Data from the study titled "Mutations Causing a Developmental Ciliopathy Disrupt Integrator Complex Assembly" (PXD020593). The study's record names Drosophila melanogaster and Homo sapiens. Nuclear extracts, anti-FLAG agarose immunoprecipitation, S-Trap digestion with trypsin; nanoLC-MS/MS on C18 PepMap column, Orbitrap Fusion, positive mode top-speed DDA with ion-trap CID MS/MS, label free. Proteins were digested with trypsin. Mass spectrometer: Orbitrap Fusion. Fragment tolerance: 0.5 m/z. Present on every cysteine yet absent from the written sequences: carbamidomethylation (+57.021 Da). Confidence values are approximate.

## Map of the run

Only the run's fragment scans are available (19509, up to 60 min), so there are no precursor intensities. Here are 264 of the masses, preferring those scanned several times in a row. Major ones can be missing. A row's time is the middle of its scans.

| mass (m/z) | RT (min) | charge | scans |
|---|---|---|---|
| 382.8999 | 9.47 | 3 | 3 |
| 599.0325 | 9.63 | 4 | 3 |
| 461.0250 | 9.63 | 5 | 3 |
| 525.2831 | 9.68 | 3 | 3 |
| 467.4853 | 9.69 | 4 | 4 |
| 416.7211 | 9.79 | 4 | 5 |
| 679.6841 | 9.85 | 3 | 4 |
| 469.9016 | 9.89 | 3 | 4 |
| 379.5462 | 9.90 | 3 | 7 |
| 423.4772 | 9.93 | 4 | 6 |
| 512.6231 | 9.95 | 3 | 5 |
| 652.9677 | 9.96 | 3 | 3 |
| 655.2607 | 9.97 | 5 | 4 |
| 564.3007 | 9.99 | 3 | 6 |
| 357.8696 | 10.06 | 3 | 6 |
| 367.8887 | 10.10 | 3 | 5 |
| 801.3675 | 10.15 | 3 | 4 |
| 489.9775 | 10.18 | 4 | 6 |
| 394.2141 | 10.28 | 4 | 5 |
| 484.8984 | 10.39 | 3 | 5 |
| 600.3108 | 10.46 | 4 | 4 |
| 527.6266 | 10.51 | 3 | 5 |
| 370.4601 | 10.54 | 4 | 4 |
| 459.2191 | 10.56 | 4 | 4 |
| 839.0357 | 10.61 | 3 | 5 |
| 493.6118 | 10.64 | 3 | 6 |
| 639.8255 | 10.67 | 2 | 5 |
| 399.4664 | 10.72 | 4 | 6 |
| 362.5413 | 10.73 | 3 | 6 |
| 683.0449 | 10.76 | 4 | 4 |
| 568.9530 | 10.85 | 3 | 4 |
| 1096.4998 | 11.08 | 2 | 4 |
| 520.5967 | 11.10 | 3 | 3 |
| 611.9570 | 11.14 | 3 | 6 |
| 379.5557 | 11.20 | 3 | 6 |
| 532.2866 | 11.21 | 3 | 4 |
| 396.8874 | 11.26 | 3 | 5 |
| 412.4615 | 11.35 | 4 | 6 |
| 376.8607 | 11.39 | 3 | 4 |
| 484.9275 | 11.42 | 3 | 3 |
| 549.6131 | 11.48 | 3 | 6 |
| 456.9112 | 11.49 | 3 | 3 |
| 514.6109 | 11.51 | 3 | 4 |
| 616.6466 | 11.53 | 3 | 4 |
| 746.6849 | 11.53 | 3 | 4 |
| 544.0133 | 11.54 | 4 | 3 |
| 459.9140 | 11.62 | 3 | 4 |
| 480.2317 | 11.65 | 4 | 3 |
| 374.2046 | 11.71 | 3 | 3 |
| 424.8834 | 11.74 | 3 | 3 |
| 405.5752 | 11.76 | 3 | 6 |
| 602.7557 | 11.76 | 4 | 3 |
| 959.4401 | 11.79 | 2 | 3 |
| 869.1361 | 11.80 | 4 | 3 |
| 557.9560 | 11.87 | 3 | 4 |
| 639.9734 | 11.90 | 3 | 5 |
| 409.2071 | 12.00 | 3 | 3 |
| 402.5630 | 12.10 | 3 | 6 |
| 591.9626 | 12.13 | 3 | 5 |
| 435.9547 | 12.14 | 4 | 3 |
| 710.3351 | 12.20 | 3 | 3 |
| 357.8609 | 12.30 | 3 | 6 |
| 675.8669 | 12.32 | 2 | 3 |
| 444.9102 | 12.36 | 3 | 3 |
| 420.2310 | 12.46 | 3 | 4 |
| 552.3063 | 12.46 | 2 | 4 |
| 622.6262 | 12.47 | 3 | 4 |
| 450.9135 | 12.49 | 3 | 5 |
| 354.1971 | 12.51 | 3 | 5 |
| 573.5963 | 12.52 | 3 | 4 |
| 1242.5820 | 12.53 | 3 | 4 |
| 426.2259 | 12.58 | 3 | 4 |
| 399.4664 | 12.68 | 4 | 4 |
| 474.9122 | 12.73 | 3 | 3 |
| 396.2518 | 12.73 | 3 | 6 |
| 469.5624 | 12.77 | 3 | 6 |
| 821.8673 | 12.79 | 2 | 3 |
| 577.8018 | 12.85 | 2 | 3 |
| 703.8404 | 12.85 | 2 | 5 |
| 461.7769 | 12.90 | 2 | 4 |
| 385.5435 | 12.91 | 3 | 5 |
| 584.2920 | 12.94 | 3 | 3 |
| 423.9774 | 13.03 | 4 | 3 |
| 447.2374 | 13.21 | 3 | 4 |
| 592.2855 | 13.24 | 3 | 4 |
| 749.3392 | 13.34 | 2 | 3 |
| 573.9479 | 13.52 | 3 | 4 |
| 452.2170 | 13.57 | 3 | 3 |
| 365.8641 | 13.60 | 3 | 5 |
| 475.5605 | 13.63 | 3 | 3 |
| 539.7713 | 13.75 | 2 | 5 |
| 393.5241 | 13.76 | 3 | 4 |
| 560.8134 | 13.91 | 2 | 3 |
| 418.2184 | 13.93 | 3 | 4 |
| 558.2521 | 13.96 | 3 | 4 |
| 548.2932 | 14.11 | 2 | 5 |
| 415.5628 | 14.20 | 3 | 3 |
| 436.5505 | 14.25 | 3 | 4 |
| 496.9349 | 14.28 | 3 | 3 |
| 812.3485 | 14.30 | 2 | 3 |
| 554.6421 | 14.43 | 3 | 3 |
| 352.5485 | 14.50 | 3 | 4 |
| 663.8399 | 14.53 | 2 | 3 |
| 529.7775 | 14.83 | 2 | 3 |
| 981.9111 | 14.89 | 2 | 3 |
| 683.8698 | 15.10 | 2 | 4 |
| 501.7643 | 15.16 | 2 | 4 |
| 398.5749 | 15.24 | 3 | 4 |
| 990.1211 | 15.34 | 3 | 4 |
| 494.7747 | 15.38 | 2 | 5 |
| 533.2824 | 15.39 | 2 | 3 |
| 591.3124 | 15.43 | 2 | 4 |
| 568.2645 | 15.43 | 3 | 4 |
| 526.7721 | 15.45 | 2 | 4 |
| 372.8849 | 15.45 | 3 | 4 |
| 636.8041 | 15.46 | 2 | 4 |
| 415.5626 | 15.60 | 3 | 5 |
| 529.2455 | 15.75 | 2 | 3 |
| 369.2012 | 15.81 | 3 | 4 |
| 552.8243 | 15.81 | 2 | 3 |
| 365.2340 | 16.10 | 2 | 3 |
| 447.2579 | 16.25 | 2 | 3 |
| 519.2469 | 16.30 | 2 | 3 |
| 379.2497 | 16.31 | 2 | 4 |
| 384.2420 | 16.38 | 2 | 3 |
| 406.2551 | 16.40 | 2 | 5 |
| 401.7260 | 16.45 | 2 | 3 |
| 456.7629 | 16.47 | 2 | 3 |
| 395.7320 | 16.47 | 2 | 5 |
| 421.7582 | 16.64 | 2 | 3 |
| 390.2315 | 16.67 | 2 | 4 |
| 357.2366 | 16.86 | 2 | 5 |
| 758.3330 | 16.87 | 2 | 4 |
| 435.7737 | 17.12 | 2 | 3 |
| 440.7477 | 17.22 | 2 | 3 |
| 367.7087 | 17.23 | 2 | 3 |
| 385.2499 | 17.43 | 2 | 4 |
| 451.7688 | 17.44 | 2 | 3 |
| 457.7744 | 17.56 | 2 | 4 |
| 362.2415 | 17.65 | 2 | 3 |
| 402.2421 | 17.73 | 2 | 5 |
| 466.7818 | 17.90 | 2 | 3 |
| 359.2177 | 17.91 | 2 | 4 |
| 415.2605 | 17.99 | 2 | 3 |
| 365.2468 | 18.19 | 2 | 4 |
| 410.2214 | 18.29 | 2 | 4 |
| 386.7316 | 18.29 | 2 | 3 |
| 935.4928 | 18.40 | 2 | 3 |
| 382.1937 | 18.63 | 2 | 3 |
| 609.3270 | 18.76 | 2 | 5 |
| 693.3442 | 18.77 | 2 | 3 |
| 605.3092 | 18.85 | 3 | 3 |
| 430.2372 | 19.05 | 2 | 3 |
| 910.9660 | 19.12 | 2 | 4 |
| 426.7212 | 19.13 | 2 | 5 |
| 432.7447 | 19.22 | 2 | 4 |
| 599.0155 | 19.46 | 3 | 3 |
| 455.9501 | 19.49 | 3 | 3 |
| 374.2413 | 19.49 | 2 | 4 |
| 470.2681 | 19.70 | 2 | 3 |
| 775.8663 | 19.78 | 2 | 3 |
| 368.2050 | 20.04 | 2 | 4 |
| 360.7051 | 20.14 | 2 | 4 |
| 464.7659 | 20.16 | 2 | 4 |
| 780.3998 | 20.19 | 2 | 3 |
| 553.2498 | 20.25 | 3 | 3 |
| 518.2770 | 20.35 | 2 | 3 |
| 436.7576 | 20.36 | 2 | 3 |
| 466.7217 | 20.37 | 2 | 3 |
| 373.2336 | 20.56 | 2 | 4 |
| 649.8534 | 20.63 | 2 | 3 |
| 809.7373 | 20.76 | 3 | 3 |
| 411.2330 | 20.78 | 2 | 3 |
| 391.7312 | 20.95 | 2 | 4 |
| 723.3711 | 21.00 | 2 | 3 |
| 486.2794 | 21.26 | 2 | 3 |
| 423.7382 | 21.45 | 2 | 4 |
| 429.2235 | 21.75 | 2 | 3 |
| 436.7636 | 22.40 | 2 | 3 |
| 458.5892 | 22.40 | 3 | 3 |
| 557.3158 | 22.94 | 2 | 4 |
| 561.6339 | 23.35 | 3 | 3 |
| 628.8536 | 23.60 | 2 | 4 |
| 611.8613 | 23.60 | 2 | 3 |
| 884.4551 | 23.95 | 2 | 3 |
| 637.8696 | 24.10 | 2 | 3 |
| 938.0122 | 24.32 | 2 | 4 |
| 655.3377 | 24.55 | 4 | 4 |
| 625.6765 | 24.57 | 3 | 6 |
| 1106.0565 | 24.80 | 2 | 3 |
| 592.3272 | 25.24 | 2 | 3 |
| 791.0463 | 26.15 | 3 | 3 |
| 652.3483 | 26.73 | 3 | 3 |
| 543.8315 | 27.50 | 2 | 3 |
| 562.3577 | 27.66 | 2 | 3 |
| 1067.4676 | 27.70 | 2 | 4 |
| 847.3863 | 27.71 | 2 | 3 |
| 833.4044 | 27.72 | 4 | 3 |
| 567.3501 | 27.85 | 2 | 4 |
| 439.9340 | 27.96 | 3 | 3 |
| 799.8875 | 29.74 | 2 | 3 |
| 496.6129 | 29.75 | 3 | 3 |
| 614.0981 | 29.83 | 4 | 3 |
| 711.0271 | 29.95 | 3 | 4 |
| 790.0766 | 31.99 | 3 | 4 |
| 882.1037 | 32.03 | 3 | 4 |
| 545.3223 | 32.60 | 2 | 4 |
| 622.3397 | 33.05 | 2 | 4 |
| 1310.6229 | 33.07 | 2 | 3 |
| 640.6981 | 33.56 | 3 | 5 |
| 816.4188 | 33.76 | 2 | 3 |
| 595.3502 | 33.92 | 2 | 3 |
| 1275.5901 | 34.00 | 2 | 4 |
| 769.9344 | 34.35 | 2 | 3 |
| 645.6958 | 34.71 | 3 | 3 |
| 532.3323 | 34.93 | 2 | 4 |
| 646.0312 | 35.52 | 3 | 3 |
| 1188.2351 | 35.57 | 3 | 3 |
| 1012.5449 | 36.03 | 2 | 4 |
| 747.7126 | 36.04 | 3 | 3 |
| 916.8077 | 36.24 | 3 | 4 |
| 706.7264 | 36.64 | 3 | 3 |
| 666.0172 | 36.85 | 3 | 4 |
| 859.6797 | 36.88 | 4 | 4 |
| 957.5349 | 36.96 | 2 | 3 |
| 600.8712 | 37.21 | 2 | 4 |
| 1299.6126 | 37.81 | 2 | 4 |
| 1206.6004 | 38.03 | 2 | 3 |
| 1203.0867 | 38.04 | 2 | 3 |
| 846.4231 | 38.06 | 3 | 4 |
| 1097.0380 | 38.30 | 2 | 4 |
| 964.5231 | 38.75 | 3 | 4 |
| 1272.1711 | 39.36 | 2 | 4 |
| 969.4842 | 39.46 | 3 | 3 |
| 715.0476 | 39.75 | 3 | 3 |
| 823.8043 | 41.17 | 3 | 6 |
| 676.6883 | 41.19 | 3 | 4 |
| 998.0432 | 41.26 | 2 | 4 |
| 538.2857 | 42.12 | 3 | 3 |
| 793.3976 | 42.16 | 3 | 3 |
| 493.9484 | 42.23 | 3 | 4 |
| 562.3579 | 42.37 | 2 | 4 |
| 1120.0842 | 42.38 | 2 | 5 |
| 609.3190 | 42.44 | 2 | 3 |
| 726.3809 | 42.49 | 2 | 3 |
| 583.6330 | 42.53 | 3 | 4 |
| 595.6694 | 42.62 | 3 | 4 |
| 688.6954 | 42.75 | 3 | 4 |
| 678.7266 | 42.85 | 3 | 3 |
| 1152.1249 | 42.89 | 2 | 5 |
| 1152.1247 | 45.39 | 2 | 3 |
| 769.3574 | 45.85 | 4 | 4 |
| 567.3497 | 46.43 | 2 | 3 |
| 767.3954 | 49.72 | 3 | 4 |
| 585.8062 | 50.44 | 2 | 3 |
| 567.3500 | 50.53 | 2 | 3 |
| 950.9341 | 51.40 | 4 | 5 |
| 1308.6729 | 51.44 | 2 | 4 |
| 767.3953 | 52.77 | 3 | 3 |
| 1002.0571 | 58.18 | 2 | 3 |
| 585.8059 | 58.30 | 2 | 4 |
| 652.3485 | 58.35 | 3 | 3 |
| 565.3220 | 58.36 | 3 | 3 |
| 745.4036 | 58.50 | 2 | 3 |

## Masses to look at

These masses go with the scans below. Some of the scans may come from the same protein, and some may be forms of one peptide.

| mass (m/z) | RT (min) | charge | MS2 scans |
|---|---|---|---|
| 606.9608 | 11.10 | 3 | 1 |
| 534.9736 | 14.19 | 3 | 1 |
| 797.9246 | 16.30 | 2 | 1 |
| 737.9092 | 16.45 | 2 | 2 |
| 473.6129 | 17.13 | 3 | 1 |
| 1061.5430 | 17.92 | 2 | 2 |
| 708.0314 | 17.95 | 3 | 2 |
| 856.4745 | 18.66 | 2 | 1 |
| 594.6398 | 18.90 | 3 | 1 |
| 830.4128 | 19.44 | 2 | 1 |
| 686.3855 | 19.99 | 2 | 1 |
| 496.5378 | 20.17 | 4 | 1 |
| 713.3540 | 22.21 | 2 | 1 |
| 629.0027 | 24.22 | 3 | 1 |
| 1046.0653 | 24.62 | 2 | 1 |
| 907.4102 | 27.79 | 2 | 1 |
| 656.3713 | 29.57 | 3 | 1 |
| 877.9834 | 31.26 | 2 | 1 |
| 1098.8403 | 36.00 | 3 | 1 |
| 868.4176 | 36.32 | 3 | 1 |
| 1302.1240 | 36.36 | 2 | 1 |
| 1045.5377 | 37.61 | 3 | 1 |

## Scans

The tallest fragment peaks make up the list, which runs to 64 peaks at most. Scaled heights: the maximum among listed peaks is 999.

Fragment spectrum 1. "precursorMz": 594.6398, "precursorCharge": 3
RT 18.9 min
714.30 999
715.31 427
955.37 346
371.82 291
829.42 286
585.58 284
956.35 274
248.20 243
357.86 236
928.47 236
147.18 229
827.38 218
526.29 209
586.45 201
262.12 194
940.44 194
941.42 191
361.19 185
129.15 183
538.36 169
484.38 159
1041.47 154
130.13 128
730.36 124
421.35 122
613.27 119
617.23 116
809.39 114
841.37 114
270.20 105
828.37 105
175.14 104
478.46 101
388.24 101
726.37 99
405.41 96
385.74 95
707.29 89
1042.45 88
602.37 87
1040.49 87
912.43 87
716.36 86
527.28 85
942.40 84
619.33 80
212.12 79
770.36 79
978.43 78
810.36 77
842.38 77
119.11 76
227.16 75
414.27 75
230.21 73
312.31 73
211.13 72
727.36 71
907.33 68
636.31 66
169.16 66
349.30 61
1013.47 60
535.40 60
Candidates: {"ASRPNPFANIPNDVNR": "99%"}
Assignments:
- y6, 714.30
- y6 isotope, 715.31
- b9, 955.37
- y6^2+, 357.86
- y7, 827.38
- b8^2+, 421.35
- y5, 617.23
- y7-H2O, 809.39
- b8, 841.37
- y7 isotope, 828.37
- y1, 175.14
- b9^2+, 478.46
- y3, 388.24
- b7^2+, 385.74
- b7, 770.36
- b8 isotope, 842.38
- y7^2+, 414.27
- b6^2+, 312.31

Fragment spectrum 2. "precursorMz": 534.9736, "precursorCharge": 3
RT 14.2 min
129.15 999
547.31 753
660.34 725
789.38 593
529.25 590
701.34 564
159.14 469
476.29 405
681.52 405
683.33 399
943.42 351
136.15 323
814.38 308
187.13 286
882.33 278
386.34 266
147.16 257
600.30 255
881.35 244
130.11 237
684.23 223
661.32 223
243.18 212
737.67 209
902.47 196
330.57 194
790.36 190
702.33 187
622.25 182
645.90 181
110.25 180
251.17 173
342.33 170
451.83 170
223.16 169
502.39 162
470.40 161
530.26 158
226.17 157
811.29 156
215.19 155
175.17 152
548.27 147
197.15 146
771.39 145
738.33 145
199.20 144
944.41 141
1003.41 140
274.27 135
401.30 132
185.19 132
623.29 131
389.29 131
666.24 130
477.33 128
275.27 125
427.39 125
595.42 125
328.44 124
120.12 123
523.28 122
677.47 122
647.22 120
Candidates: {"KLATDATLELASNKK": "99%"}
Assignments:
- y1-H2O, 129.15
- y5, 547.31
- y6, 660.34
- y7, 789.38
- b7, 701.34
- y4, 476.29
- y13^2+, 681.52
- b7-H2O, 683.33
- b9, 943.42
- b8, 814.38
- y1, 147.16
- b6, 600.30
- b7-H2O isotope, 684.23
- y6 isotope, 661.32
- y8, 902.47
- y7 isotope, 790.36
- b7 isotope, 702.33
- y12^2+, 645.90
- b7-H2O^2+, 342.33
- y8^2+, 451.83
- y9^2+, 502.39
- y5 isotope, 548.27
- y14^2+, 738.33
- b9 isotope, 944.41
- y5^2+, 274.27
- y3, 389.29
- y4 isotope, 477.33
- y11^2+, 595.42

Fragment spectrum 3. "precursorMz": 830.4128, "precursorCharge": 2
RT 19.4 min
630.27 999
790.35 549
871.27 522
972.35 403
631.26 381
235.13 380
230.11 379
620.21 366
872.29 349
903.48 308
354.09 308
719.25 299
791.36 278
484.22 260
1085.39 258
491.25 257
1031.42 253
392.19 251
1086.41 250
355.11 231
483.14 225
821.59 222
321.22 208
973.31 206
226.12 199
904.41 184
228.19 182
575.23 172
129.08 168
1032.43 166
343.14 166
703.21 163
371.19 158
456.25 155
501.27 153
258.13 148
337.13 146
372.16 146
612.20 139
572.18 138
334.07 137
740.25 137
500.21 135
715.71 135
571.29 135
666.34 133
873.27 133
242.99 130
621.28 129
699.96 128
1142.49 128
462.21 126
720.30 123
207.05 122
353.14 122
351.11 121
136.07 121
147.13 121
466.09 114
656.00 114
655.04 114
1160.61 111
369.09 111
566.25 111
Candidates: {"ENQEQQLAVEVASSK": "99%"}
Assignments:
- y8, 790.35
- y6, 620.21
- y9, 903.48
- b3-H2O, 354.09
- y7, 719.25
- y8 isotope, 791.36
- b4-NH3, 484.22
- y5, 491.25
- y10, 1031.42
- y4, 392.19
- b4-H2O, 483.14
- prec-H2O^2+, 821.59
- y3, 321.22
- b2-H2O, 226.12
- y9 isotope, 904.41
- y1-H2O, 129.08
- y10 isotope, 1032.43
- b4, 501.27
- b5-NH3, 612.20
- b6-NH3, 740.25
- y6 isotope, 621.28
- y7 isotope, 720.30
- y1, 147.13

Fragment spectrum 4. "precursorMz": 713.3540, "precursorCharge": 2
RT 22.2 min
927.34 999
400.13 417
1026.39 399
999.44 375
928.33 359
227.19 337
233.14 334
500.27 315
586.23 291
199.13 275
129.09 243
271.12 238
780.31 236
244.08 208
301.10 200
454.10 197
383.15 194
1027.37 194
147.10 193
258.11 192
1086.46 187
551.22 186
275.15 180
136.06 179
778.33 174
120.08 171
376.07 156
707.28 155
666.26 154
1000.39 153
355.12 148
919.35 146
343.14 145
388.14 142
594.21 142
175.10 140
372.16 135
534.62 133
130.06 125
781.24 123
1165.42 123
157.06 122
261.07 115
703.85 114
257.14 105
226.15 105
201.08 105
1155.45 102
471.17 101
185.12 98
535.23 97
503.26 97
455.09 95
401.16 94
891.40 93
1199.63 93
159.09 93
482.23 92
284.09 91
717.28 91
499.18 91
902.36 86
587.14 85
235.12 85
Candidates: {"VGNEVFNDYLQK": "99%"}
Assignments:
- y7, 927.34
- b4, 400.13
- y8, 1026.39
- y7 isotope, 928.33
- a2 or y1-H2O, 129.09
- b3, 271.12
- y6, 780.31
- b4-NH3, 383.15
- y8 isotope, 1027.37
- y1, 147.10
- y2-NH3, 258.11
- y4, 551.22
- y2, 275.15
- imm. Y, 136.06
- imm. F, 120.08
- y5, 666.26
- y3, 388.14
- a4, 372.16
- y6 isotope, 781.24
- b2, 157.06
- y2-H2O, 257.14
- y9, 1155.45
- a5, 471.17
- b4 isotope, 401.16
- b5-NH3, 482.23
- b5, 499.18

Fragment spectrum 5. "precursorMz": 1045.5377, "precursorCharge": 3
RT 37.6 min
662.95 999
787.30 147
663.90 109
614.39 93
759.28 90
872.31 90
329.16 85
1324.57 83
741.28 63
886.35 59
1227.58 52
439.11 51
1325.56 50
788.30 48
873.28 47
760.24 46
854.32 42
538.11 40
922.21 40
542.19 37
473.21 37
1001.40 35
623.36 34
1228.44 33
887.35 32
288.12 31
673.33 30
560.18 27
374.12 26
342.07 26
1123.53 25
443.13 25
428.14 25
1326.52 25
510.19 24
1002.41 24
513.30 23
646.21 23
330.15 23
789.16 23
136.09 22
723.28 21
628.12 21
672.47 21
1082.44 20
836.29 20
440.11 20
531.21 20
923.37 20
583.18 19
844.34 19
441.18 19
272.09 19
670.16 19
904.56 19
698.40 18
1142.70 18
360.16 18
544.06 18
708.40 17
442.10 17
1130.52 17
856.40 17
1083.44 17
Candidates: {"IDITGTSALPLYVSM(ox)CAPPEDVPYVVGPR via the M+1 peak": "90%"}
Assignments:
- y12^2+, 662.95
- y7, 787.30
- y11^2+, 614.39
- b8, 759.28
- b9, 872.31
- y3, 329.16
- y12, 1324.57
- b8-H2O, 741.28
- y8, 886.35
- y12 isotope, 1325.56
- y7 isotope, 788.30
- b9 isotope, 873.28
- b8 isotope, 760.24
- b9-H2O, 854.32
- y9, 1001.40
- y8 isotope, 887.35
- b3, 342.07
- b4, 443.13
- y4, 428.14
- y5-NH3, 510.19
- imm. Y, 136.09
- b11, 1082.44
- y2, 272.09
- y10, 1130.52
- b11 isotope, 1083.44

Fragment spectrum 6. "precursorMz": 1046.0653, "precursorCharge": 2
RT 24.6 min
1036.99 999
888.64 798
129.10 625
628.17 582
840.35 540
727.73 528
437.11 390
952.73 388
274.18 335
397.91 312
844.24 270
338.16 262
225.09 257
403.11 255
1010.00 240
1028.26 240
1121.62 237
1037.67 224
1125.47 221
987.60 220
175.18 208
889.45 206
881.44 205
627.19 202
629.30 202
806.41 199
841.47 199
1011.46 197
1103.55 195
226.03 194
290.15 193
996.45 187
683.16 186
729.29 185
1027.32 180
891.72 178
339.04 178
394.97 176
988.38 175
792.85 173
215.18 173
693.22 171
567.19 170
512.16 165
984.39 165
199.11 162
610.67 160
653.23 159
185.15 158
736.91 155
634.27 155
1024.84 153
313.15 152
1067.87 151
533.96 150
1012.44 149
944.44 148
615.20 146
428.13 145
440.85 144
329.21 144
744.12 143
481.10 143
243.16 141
Candidates: {"HSLVGKDDDVALIVPDLQR via the M+1 peak": "70%", "none of these": "30%"}
Assignments:
- prec-H2O^2+, 1036.99
- y5, 628.17
- y7, 840.35
- y6, 727.73
- b4, 437.11
- b3, 338.16
- b2, 225.09
- y1, 175.18
- y5 isotope, 629.30
- y7 isotope, 841.47

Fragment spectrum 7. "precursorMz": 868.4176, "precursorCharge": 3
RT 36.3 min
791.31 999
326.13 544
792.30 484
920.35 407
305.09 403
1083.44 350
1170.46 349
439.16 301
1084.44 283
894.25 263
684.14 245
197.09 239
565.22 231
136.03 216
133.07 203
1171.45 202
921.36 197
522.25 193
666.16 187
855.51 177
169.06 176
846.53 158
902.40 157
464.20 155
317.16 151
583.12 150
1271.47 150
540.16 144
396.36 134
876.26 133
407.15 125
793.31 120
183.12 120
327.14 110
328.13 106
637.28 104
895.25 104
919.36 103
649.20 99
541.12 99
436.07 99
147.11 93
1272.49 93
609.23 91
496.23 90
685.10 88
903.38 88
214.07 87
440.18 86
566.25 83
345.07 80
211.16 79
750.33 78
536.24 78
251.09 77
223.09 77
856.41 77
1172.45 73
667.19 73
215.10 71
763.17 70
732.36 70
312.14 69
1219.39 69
Candidates: {"SGCMFTPIPVELTSYEPETFGLK": "99%"}
Assignments:
- y7, 791.31
- y7 isotope, 792.30
- y8, 920.35
- b3, 305.09
- y9, 1083.44
- y10, 1170.46
- b8, 894.25
- b6, 684.14
- y5, 565.22
- imm. Y, 136.03
- y10 isotope, 1171.45
- y8 isotope, 921.36
- b6-H2O, 666.16
- y15^2+, 855.51
- y15-H2O^2+, 846.53
- y8-H2O, 902.40
- y4, 464.20
- y3, 317.16
- b5, 583.12
- y11, 1271.47
- y7^2+, 396.36
- b8-H2O, 876.26
- b8 isotope, 895.25
- b4, 436.07
- y1, 147.11
- y11 isotope, 1272.49
- b9^2+, 496.23
- b6 isotope, 685.10
- y5 isotope, 566.25
- b6-H2O isotope, 667.19
- b7-H2O, 763.17
- b11, 1219.39

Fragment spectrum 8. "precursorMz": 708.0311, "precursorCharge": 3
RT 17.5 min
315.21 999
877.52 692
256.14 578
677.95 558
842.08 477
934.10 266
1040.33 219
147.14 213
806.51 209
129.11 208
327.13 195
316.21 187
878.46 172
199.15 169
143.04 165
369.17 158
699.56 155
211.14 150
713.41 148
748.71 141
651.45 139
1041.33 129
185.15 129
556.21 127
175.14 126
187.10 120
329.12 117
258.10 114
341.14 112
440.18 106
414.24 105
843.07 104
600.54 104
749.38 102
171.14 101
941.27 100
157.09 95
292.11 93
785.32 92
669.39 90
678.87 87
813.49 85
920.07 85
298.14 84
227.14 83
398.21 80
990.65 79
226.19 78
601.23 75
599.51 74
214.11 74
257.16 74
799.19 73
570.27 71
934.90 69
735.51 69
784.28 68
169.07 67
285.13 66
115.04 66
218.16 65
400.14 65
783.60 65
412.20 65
Candidates: {"AALLAADAAPKDNDGGDAAVPAK": "99%"}
Assignments:
- y3, 315.21
- y19^2+, 877.52
- b3, 256.14
- y14^2+, 677.95
- y18^2+, 842.08
- y20^2+, 934.10
- y1, 147.14
- y17^2+, 806.51
- y1-H2O, 129.11
- b2, 143.04
- b4, 369.17
- y15^2+, 713.41
- y16^2+, 748.71
- b5, 440.18
- y4, 414.24
- y9, 785.32
- y3-NH3, 298.14
- y21^2+, 990.65
- a2, 115.04
- y2, 218.16
- a5, 412.20

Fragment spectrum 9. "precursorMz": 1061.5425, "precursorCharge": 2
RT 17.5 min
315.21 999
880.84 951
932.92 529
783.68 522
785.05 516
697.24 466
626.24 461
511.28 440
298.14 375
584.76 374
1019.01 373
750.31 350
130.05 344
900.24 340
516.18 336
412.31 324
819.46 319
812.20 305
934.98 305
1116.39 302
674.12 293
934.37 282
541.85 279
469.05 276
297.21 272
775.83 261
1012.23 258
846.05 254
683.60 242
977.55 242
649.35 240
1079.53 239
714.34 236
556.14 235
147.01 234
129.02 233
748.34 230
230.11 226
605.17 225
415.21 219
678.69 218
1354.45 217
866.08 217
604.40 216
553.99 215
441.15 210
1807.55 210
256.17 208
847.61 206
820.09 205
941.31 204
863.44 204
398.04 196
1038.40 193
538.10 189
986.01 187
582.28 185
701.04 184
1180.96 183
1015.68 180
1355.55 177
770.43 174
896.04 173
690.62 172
The same neutral mass as scan 8, in a different charge state and at about the same time. Shared peaks include scan 8's b3, y1, y3, y9 and y20^2+.
Candidates: {"AALLAADAAPKDNDGGDAAVPAK": "99%"}
Assignments:
- y3, 315.21
- b17^2+, 783.68
- y9, 785.05
- b8, 697.24
- b7, 626.24
- b6, 511.28
- b9-H2O, 750.31
- y10, 900.24
- b18^2+, 819.46
- y20^2+, 934.37
- y3-H2O, 297.21
- y6, 556.14
- y1, 147.01
- y1-H2O, 129.02
- y14, 1354.45
- b20, 1807.55
- b3, 256.17
- y6-H2O, 538.10
- y14 isotope, 1355.55

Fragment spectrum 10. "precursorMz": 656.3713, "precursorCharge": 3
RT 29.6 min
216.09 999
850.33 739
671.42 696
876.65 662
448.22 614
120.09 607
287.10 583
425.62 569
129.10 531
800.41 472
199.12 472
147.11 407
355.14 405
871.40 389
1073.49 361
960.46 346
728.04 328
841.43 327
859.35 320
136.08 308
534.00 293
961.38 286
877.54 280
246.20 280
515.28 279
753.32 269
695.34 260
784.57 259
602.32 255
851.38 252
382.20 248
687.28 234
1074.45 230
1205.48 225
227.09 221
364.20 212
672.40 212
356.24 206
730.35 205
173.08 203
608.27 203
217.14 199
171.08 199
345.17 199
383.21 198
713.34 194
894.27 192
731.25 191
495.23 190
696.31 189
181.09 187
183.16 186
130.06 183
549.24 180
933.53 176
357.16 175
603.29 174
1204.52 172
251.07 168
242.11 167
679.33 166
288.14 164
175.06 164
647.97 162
Candidates: {"TNALLLHMLTEQSGLVVK": "99%"}
Assignments:
- b2, 216.09
- y12^2+, 671.42
- y16^2+, 876.65
- y12^3+ or b8^2+, 448.22
- b3, 287.10
- y1-H2O, 129.10
- y1, 147.11
- y10, 1073.49
- y9, 960.46
- y13^2+, 728.04
- y15^2+, 841.43
- y8, 859.35
- y2, 246.20
- y5, 515.28
- y14^2+, 784.57
- y6, 602.32
- b4-H2O or b7^2+, 382.20
- y10 isotope, 1074.45
- y7, 730.35
- y3^2+, 173.08
- b6-H2O, 608.27
- y3, 345.17
- y7-NH3, 713.34
- b5-H2O or b9-H2O^2+, 495.23
- y17^2+, 933.53
- y11, 1204.52

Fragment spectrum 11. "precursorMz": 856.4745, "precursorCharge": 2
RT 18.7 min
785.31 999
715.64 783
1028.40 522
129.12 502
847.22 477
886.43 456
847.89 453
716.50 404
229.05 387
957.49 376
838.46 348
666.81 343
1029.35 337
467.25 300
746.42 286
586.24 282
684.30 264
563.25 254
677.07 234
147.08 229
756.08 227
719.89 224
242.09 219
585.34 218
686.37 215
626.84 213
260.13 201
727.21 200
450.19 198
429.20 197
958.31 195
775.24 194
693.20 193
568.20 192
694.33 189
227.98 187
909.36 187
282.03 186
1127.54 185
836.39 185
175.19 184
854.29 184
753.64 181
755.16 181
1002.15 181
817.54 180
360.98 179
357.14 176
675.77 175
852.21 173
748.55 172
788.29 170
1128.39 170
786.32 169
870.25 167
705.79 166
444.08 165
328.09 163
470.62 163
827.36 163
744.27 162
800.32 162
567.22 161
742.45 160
Candidates: {"EVIKDVAATPPTETLK": "99%"}
Assignments:
- y7, 785.31
- y10, 1028.40
- y1-H2O, 129.12
- prec-H2O^2+, 847.22
- y8, 886.43
- b2, 229.05
- y9, 957.49
- y10 isotope, 1029.35
- b6, 684.30
- y1, 147.08
- y2-H2O, 242.09
- b5, 585.34
- y2, 260.13
- y9 isotope, 958.31
- b5-NH3, 568.20
- b9-H2O, 909.36
- y11, 1127.54
- y7 isotope, 786.32
- b5-H2O, 567.22
- y14^2+, 742.45

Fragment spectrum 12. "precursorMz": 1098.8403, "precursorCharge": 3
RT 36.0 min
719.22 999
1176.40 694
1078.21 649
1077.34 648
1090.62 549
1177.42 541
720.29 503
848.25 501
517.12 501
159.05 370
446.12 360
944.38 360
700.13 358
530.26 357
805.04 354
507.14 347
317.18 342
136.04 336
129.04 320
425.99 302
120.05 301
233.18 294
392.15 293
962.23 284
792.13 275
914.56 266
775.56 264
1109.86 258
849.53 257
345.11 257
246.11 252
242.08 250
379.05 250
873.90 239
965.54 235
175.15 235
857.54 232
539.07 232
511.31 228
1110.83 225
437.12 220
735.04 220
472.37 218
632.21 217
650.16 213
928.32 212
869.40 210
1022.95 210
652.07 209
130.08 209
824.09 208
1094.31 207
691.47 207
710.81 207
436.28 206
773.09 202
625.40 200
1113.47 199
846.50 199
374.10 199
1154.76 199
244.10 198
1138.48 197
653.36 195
Candidates: {"AVKEDSTDFTGWTYLLQYVDNESDAEAAR": "99%"}
Assignments:
- y7, 719.22
- y11, 1176.40
- y10, 1077.34
- y11 isotope, 1177.42
- y7 isotope, 720.29
- y8, 848.25
- y5, 517.12
- imm. W, 159.05
- y4, 446.12
- y3, 317.18
- imm. Y, 136.04
- imm. F, 120.05
- y9, 962.23
- b16^2+, 914.56
- b19^2+, 1109.86
- y2, 246.11
- y1, 175.15
- y10^2+, 539.07
- y6, 632.21
- b10, 1094.31

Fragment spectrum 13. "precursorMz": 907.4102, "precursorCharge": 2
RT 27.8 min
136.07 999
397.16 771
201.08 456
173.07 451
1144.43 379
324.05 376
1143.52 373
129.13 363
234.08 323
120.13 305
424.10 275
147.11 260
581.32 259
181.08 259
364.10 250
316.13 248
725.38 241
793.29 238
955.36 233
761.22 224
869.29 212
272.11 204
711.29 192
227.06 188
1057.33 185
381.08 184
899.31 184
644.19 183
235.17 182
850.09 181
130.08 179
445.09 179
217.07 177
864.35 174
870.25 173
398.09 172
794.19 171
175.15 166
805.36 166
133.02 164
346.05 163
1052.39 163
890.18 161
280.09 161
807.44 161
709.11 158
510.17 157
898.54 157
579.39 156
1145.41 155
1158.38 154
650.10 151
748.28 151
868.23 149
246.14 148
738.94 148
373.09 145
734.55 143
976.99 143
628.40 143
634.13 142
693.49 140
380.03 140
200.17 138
Candidates: {"SLYCFSSDCLAIYSK": "99%"}
Assignments:
- imm. Y, 136.07
- y3, 397.16
- b2, 201.08
- a2, 173.07
- y10, 1143.52
- y1-H2O, 129.13
- y2, 234.08
- imm. F, 120.13
- y1, 147.11
- y5, 581.32
- b3, 364.10
- y2-NH3, 217.07
- y3 isotope, 398.09
- b3-H2O, 346.05
- y13^2+, 807.44
- y4, 510.17
- prec-H2O^2+, 898.54

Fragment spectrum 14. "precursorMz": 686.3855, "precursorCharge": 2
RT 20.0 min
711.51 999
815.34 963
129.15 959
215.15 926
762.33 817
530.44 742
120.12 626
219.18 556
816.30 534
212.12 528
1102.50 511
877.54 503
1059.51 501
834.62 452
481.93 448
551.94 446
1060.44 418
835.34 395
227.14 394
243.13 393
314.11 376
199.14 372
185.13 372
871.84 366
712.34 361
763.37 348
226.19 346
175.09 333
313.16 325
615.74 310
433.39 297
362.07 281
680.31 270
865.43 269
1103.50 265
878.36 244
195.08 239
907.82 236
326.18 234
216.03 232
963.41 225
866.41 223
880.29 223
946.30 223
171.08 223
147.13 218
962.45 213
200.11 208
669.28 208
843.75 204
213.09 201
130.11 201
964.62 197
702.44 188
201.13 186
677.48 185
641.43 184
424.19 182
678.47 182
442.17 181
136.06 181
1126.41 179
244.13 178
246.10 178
Candidates: {"NPTPPPPSLPAVGK": "90%"}
Assignments:
- y1-H2O, 129.15
- y11^2+, 530.44
- b2, 212.12
- y11, 1059.51
- y10^2+, 481.93
- y11 isotope, 1060.44
- b3, 313.16
- y9^2+, 433.39
- y9, 865.43
- b2-NH3, 195.08
- y1, 147.13
- y10, 962.45
- prec-H2O^2+, 677.48

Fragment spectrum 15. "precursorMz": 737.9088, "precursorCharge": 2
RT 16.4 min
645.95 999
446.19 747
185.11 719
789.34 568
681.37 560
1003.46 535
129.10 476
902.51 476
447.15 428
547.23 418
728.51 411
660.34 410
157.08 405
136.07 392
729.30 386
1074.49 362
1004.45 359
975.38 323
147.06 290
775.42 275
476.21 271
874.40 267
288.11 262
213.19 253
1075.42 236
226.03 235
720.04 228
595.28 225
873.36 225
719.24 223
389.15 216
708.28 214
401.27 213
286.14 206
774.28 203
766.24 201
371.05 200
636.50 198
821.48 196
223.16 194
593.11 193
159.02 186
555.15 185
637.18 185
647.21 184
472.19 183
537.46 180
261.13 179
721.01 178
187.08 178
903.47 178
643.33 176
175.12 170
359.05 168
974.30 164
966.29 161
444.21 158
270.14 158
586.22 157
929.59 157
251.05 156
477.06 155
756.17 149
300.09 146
Relative to scan 2, the neutral mass is about 128.10 Da lighter. The peaks in common include scan 2's y4, y5, y6, y7, y8, y11^2+, y12^2+ and y13^2+. Shifted by that mass: scan 2's b6 to 472.19 (b5 here).
Candidates: {"LATDATLELASNKK": "99%"}
Assignments:
- y12^2+, 645.95
- b2, 185.11
- y7, 789.34
- y13^2+, 681.37
- y9, 1003.46
- y1-H2O, 129.10
- y8, 902.51
- y5, 547.23
- prec-H2O^2+, 728.51
- y6, 660.34
- a2, 157.08
- y10, 1074.49
- y9 isotope, 1004.45
- y1, 147.06
- y4, 476.21
- y10 isotope, 1075.42
- y11^2+, 595.28
- y3, 389.15
- b4, 401.27
- b3, 286.14
- b6-H2O, 555.15
- b5, 472.19
- y8 isotope, 903.47
- y6-NH3, 643.33
- a5, 444.21

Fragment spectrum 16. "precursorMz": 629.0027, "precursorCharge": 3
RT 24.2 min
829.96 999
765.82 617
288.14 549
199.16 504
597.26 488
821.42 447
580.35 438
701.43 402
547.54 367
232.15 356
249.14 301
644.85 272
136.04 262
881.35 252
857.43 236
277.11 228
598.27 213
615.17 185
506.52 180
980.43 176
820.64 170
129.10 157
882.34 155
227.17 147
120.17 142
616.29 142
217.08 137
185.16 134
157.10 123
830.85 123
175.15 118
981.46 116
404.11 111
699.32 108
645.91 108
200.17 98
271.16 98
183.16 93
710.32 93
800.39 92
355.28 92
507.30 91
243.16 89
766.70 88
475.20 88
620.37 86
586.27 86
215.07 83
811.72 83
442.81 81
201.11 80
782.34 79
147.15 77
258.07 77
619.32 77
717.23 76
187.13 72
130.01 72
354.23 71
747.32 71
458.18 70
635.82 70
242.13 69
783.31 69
Candidates: {"LIQELEFQLRPGNDGR": "99%"}
Assignments:
- y14^2+, 829.96
- y13^2+, 765.82
- a2, 199.16
- b5, 597.26
- y10^2+, 580.35
- y12^2+, 701.43
- y2, 232.15
- y11^2+, 644.85
- b5 isotope, 598.27
- y6, 615.17
- b2, 227.17
- imm. F, 120.17
- y1-H2O, 157.10
- y1, 175.15
- b3, 355.28
- y2-NH3, 215.07
- y8^2+, 442.81

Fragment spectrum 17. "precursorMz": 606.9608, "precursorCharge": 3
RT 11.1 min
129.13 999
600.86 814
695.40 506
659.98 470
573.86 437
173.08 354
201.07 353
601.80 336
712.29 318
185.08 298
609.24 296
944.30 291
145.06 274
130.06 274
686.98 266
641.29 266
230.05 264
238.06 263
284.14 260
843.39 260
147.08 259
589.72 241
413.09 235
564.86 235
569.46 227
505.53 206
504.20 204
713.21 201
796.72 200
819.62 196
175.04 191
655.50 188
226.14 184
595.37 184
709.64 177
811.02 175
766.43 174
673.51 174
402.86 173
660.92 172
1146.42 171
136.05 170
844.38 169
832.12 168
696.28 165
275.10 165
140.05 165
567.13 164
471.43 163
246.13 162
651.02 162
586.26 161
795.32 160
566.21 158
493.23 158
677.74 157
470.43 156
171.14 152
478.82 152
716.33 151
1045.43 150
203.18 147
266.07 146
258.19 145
Candidates: {"QTAEATATTTMAHTQQK": "99%"}
Assignments:
- y1-H2O, 129.13
- prec-H2O^3+, 600.86
- y13^2+, 695.40
- y12^2+, 659.98
- y10^2+, 573.86
- y6, 712.29
- y11^2+, 609.24
- y8, 944.30
- y5, 641.29
- b2, 230.05
- y7, 843.39
- y1, 147.08
- b12^2+, 589.72
- b4-NH3, 413.09
- y4, 504.20
- y10, 1146.42
- y7 isotope, 844.38
- y2, 275.10
- y15^2+, 795.32
- y9, 1045.43

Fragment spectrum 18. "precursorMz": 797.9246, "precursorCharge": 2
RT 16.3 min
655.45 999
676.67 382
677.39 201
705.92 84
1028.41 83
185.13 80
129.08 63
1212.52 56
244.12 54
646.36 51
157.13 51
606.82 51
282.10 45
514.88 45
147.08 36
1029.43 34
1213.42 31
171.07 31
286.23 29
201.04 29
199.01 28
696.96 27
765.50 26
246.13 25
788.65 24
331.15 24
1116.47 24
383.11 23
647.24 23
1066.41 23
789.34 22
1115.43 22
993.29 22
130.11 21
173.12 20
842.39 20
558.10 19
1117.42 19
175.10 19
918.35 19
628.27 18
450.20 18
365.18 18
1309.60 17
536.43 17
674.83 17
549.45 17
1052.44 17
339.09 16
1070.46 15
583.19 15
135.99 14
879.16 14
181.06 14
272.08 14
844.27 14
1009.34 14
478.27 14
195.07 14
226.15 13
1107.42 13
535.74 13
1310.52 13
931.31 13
Candidates: {"AITPPSPSVQQSASPK": "99%"}
Assignments:
- y13^2+, 655.45
- y14^2+, 705.92
- y10, 1028.41
- b2, 185.13
- y1-H2O, 129.08
- y12, 1212.52
- y2, 244.12
- b7-H2O, 646.36
- a2, 157.13
- y12^2+, 606.82
- y10^2+, 514.88
- y1, 147.08
- y10 isotope, 1029.43
- y12 isotope, 1213.42
- b3, 286.23
- y14-H2O^2+, 696.96
- y3, 331.15
- b4, 383.11
- b7-H2O isotope, 647.24
- y11, 1115.43

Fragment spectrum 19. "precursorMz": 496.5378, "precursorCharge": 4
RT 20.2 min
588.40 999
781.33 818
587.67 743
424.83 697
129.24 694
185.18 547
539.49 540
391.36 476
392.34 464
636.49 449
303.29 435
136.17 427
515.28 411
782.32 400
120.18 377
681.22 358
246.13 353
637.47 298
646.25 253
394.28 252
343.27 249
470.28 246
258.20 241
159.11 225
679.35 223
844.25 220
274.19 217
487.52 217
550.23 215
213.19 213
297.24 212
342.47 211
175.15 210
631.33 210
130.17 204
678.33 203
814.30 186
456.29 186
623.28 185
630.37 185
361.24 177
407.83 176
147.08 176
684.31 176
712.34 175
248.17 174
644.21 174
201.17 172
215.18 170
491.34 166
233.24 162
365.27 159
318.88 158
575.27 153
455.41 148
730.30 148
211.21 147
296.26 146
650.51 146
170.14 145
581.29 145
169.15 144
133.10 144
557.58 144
Candidates: {"IEKPLMPPPAKPPMLAPR": "99%"}
Assignments:
- y7, 781.33
- y11^2+ or y5, 587.67
- y12^3+, 424.83
- y10^2+, 539.49
- y7^2+, 391.36
- y12^2+, 636.49
- y7 isotope, 782.32
- y3, 343.27
- y1, 175.15
- y4, 456.29
- y6, 684.31
- b6, 712.34
- a2, 215.18
- b12^2+, 650.51
- b5 or y16^3+, 581.29

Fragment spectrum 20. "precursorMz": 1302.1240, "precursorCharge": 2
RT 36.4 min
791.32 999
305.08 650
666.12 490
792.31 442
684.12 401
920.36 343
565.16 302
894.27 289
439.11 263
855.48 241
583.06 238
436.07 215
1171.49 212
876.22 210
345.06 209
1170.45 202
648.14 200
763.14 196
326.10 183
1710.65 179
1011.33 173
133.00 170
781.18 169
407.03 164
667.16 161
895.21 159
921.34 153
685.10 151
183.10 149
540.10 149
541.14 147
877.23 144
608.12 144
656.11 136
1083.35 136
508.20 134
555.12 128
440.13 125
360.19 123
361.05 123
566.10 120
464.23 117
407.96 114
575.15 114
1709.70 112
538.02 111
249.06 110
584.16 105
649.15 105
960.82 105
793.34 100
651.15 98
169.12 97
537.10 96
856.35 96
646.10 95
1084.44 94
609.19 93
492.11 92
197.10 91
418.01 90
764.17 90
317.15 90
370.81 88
Same neutral mass as scan 7, at another charge and at about the same time. Recurring here: scan 7's y3, y4, y5, y7, y8, y9, y10 and y15^2+.
Candidates: {"SGCMFTPIPVELTSYEPETFGLK": "99%"}
Assignments:
- y7, 791.32
- b3, 305.08
- b6-H2O, 666.12
- y7 isotope, 792.31
- b6, 684.12
- y8, 920.36
- y5, 565.16
- b8, 894.27
- y15^2+, 855.48
- b5, 583.06
- b4, 436.07
- b8-H2O, 876.22
- y10, 1170.45
- b7-H2O, 763.14
- b7, 781.18
- b6-H2O isotope, 667.16
- b8 isotope, 895.21
- y8 isotope, 921.34
- b6 isotope, 685.10
- b8-H2O isotope, 877.23
- a6, 656.11
- y9, 1083.35
- a5, 555.12
- y5 isotope, 566.10
- y4, 464.23
- y15, 1709.70
- b5 isotope, 584.16
- y9 isotope, 1084.44
- b4-H2O, 418.01
- b7-H2O isotope, 764.17
- y3, 317.15

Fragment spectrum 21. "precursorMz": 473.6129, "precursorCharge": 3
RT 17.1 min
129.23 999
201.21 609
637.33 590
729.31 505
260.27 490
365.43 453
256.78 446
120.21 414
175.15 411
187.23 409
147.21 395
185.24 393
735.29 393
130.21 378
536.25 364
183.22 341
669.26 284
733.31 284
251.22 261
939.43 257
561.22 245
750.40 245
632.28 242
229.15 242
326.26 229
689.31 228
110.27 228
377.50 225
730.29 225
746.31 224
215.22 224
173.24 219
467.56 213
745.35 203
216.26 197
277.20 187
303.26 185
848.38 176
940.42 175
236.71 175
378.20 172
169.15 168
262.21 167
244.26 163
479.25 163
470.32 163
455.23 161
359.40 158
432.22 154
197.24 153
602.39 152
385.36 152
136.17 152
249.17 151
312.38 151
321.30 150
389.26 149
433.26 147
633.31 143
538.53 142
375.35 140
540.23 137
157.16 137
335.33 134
Candidates: {"SKKPVELTFELK": "99%"}
Assignments:
- y5, 637.33
- y2, 260.27
- imm. F, 120.21
- y1, 147.21
- y4, 536.25
- b6, 669.26
- y6, 750.40
- b3-H2O or b6-H2O^2+, 326.26
- y10^2+, 602.39
- y3, 389.26
- y9^2+, 538.53
- b5, 540.23
- b6^2+, 335.33

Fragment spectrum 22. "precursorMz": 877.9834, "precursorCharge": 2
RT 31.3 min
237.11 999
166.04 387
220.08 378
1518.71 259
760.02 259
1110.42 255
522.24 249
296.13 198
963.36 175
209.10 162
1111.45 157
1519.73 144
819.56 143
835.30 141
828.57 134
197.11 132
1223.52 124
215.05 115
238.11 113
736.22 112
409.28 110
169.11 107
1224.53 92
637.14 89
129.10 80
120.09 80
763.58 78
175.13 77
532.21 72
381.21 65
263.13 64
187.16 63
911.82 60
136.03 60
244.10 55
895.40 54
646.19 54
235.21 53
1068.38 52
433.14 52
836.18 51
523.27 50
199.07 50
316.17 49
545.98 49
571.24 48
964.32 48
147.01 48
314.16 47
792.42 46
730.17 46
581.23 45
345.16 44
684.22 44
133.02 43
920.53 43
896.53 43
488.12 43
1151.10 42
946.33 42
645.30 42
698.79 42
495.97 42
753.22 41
Candidates: {"VHPVVLFQVVDAFER": "99%"}
Assignments:
- b2, 237.11
- y13, 1518.71
- y13^2+, 760.02
- y9, 1110.42
- y4, 522.24
- y8, 963.36
- a2, 209.10
- y9 isotope, 1111.45
- y13 isotope, 1519.73
- y14-H2O^2+, 819.56
- y7, 835.30
- y14^2+, 828.57
- y10, 1223.52
- y6, 736.22
- y7-H2O^2+, 409.28
- y10 isotope, 1224.53
- y5, 637.14
- imm. F, 120.09
- y1, 175.13
- b5, 532.21
- y7 isotope, 836.18
- y4 isotope, 523.27
- b3-H2O, 316.17
- y8 isotope, 964.32
- b7, 792.42
- b8, 920.53
- y8-NH3, 946.33
- b6, 645.30

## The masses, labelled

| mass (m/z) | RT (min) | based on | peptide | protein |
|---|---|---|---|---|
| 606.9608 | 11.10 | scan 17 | QTAEATATTTMAHTQQK | Psc |
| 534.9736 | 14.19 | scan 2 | KLATDATLELASNKK | CG13096 |
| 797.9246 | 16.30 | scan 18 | AITPPSPSVQQSASPK | Psc |
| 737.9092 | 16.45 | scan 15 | LATDATLELASNKK | CG13096 |
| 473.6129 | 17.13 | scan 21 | SKKPVELTFELK | CG13096 |
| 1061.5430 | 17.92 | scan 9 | AALLAADAAPKDNDGGDAAVPAK | CG13096 |
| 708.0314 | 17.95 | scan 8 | AALLAADAAPKDNDGGDAAVPAK | CG13096 |
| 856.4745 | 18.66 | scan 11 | EVIKDVAATPPTETLK | Psc |
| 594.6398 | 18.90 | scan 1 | ASRPNPFANIPNDVNR | Psc |
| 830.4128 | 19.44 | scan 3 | ENQEQQLAVEVASSK | Psc |
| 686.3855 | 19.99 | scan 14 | NPTPPPPSLPAVGK | Psc |
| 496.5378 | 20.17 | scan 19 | IEKPLMPPPAKPPMLAPR | Psc |
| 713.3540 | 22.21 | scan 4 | VGNEVFNDYLQK | Psc |
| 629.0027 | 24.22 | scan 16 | LIQELEFQLRPGNDGR | LD40589p (Q9VHL1) |
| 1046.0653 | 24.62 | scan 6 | HSLVGKDDDVALIVPDLQR via the M+1 peak (uncertain) | CG13096, if the peptide is right |
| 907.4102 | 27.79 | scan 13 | SLYCFSSDCLAIYSK | LD40589p (Q9VHL1) |
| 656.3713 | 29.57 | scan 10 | TNALLLHMLTEQSGLVVK | LD40589p (Q9VHL1) |
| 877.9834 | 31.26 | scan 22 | VHPVVLFQVVDAFER | eIF3f1 |
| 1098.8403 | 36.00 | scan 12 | AVKEDSTDFTGWTYLLQYVDNESDAEAAR | Prp39 |
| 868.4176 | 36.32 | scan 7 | SGCMFTPIPVELTSYEPETFGLK | eIF3f1 |
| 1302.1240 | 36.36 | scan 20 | SGCMFTPIPVELTSYEPETFGLK | eIF3f1 |
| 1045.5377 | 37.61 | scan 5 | IDITGTSALPLYVSM(ox)CAPPEDVPYVVGPR via the M+1 peak | CG13096 |

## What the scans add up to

- Scans 1, 3, 4, 11, 14, 17, 18 and 19: 8 peptides of Polycomb group protein Psc (Psc, P35820, Drosophila melanogaster). These scans cover residues 18-34, 492-506, 536-551, 722-737, 808-825, 868-883, 1388-1401 and 1496-1507 of its 1601 residues.
- Scans 2, 5, 8, 9, 15 and 21: 5 peptides of Ribosomal L1 domain-containing protein CG13096 (CG13096, Q9VLK2, Drosophila melanogaster). These scans cover residues 33-47, 247-258, 500-528 and 573-595 of its 681 residues. Scan 6 may belong here too.
- Scans 7, 20 and 22: 2 peptides of Eukaryotic translation initiation factor 3 subunit F-1 (eIF3f1, Q9VN50, Drosophila melanogaster). These scans cover residues 10-24 and 144-166 of its 280 residues.
- Scans 10, 13 and 16: 3 peptides of LD40589p (Dmel\CG9839, Q9VHL1, Drosophila melanogaster). These scans cover residues 291-308, 416-430 and 443-458 of its 622 residues.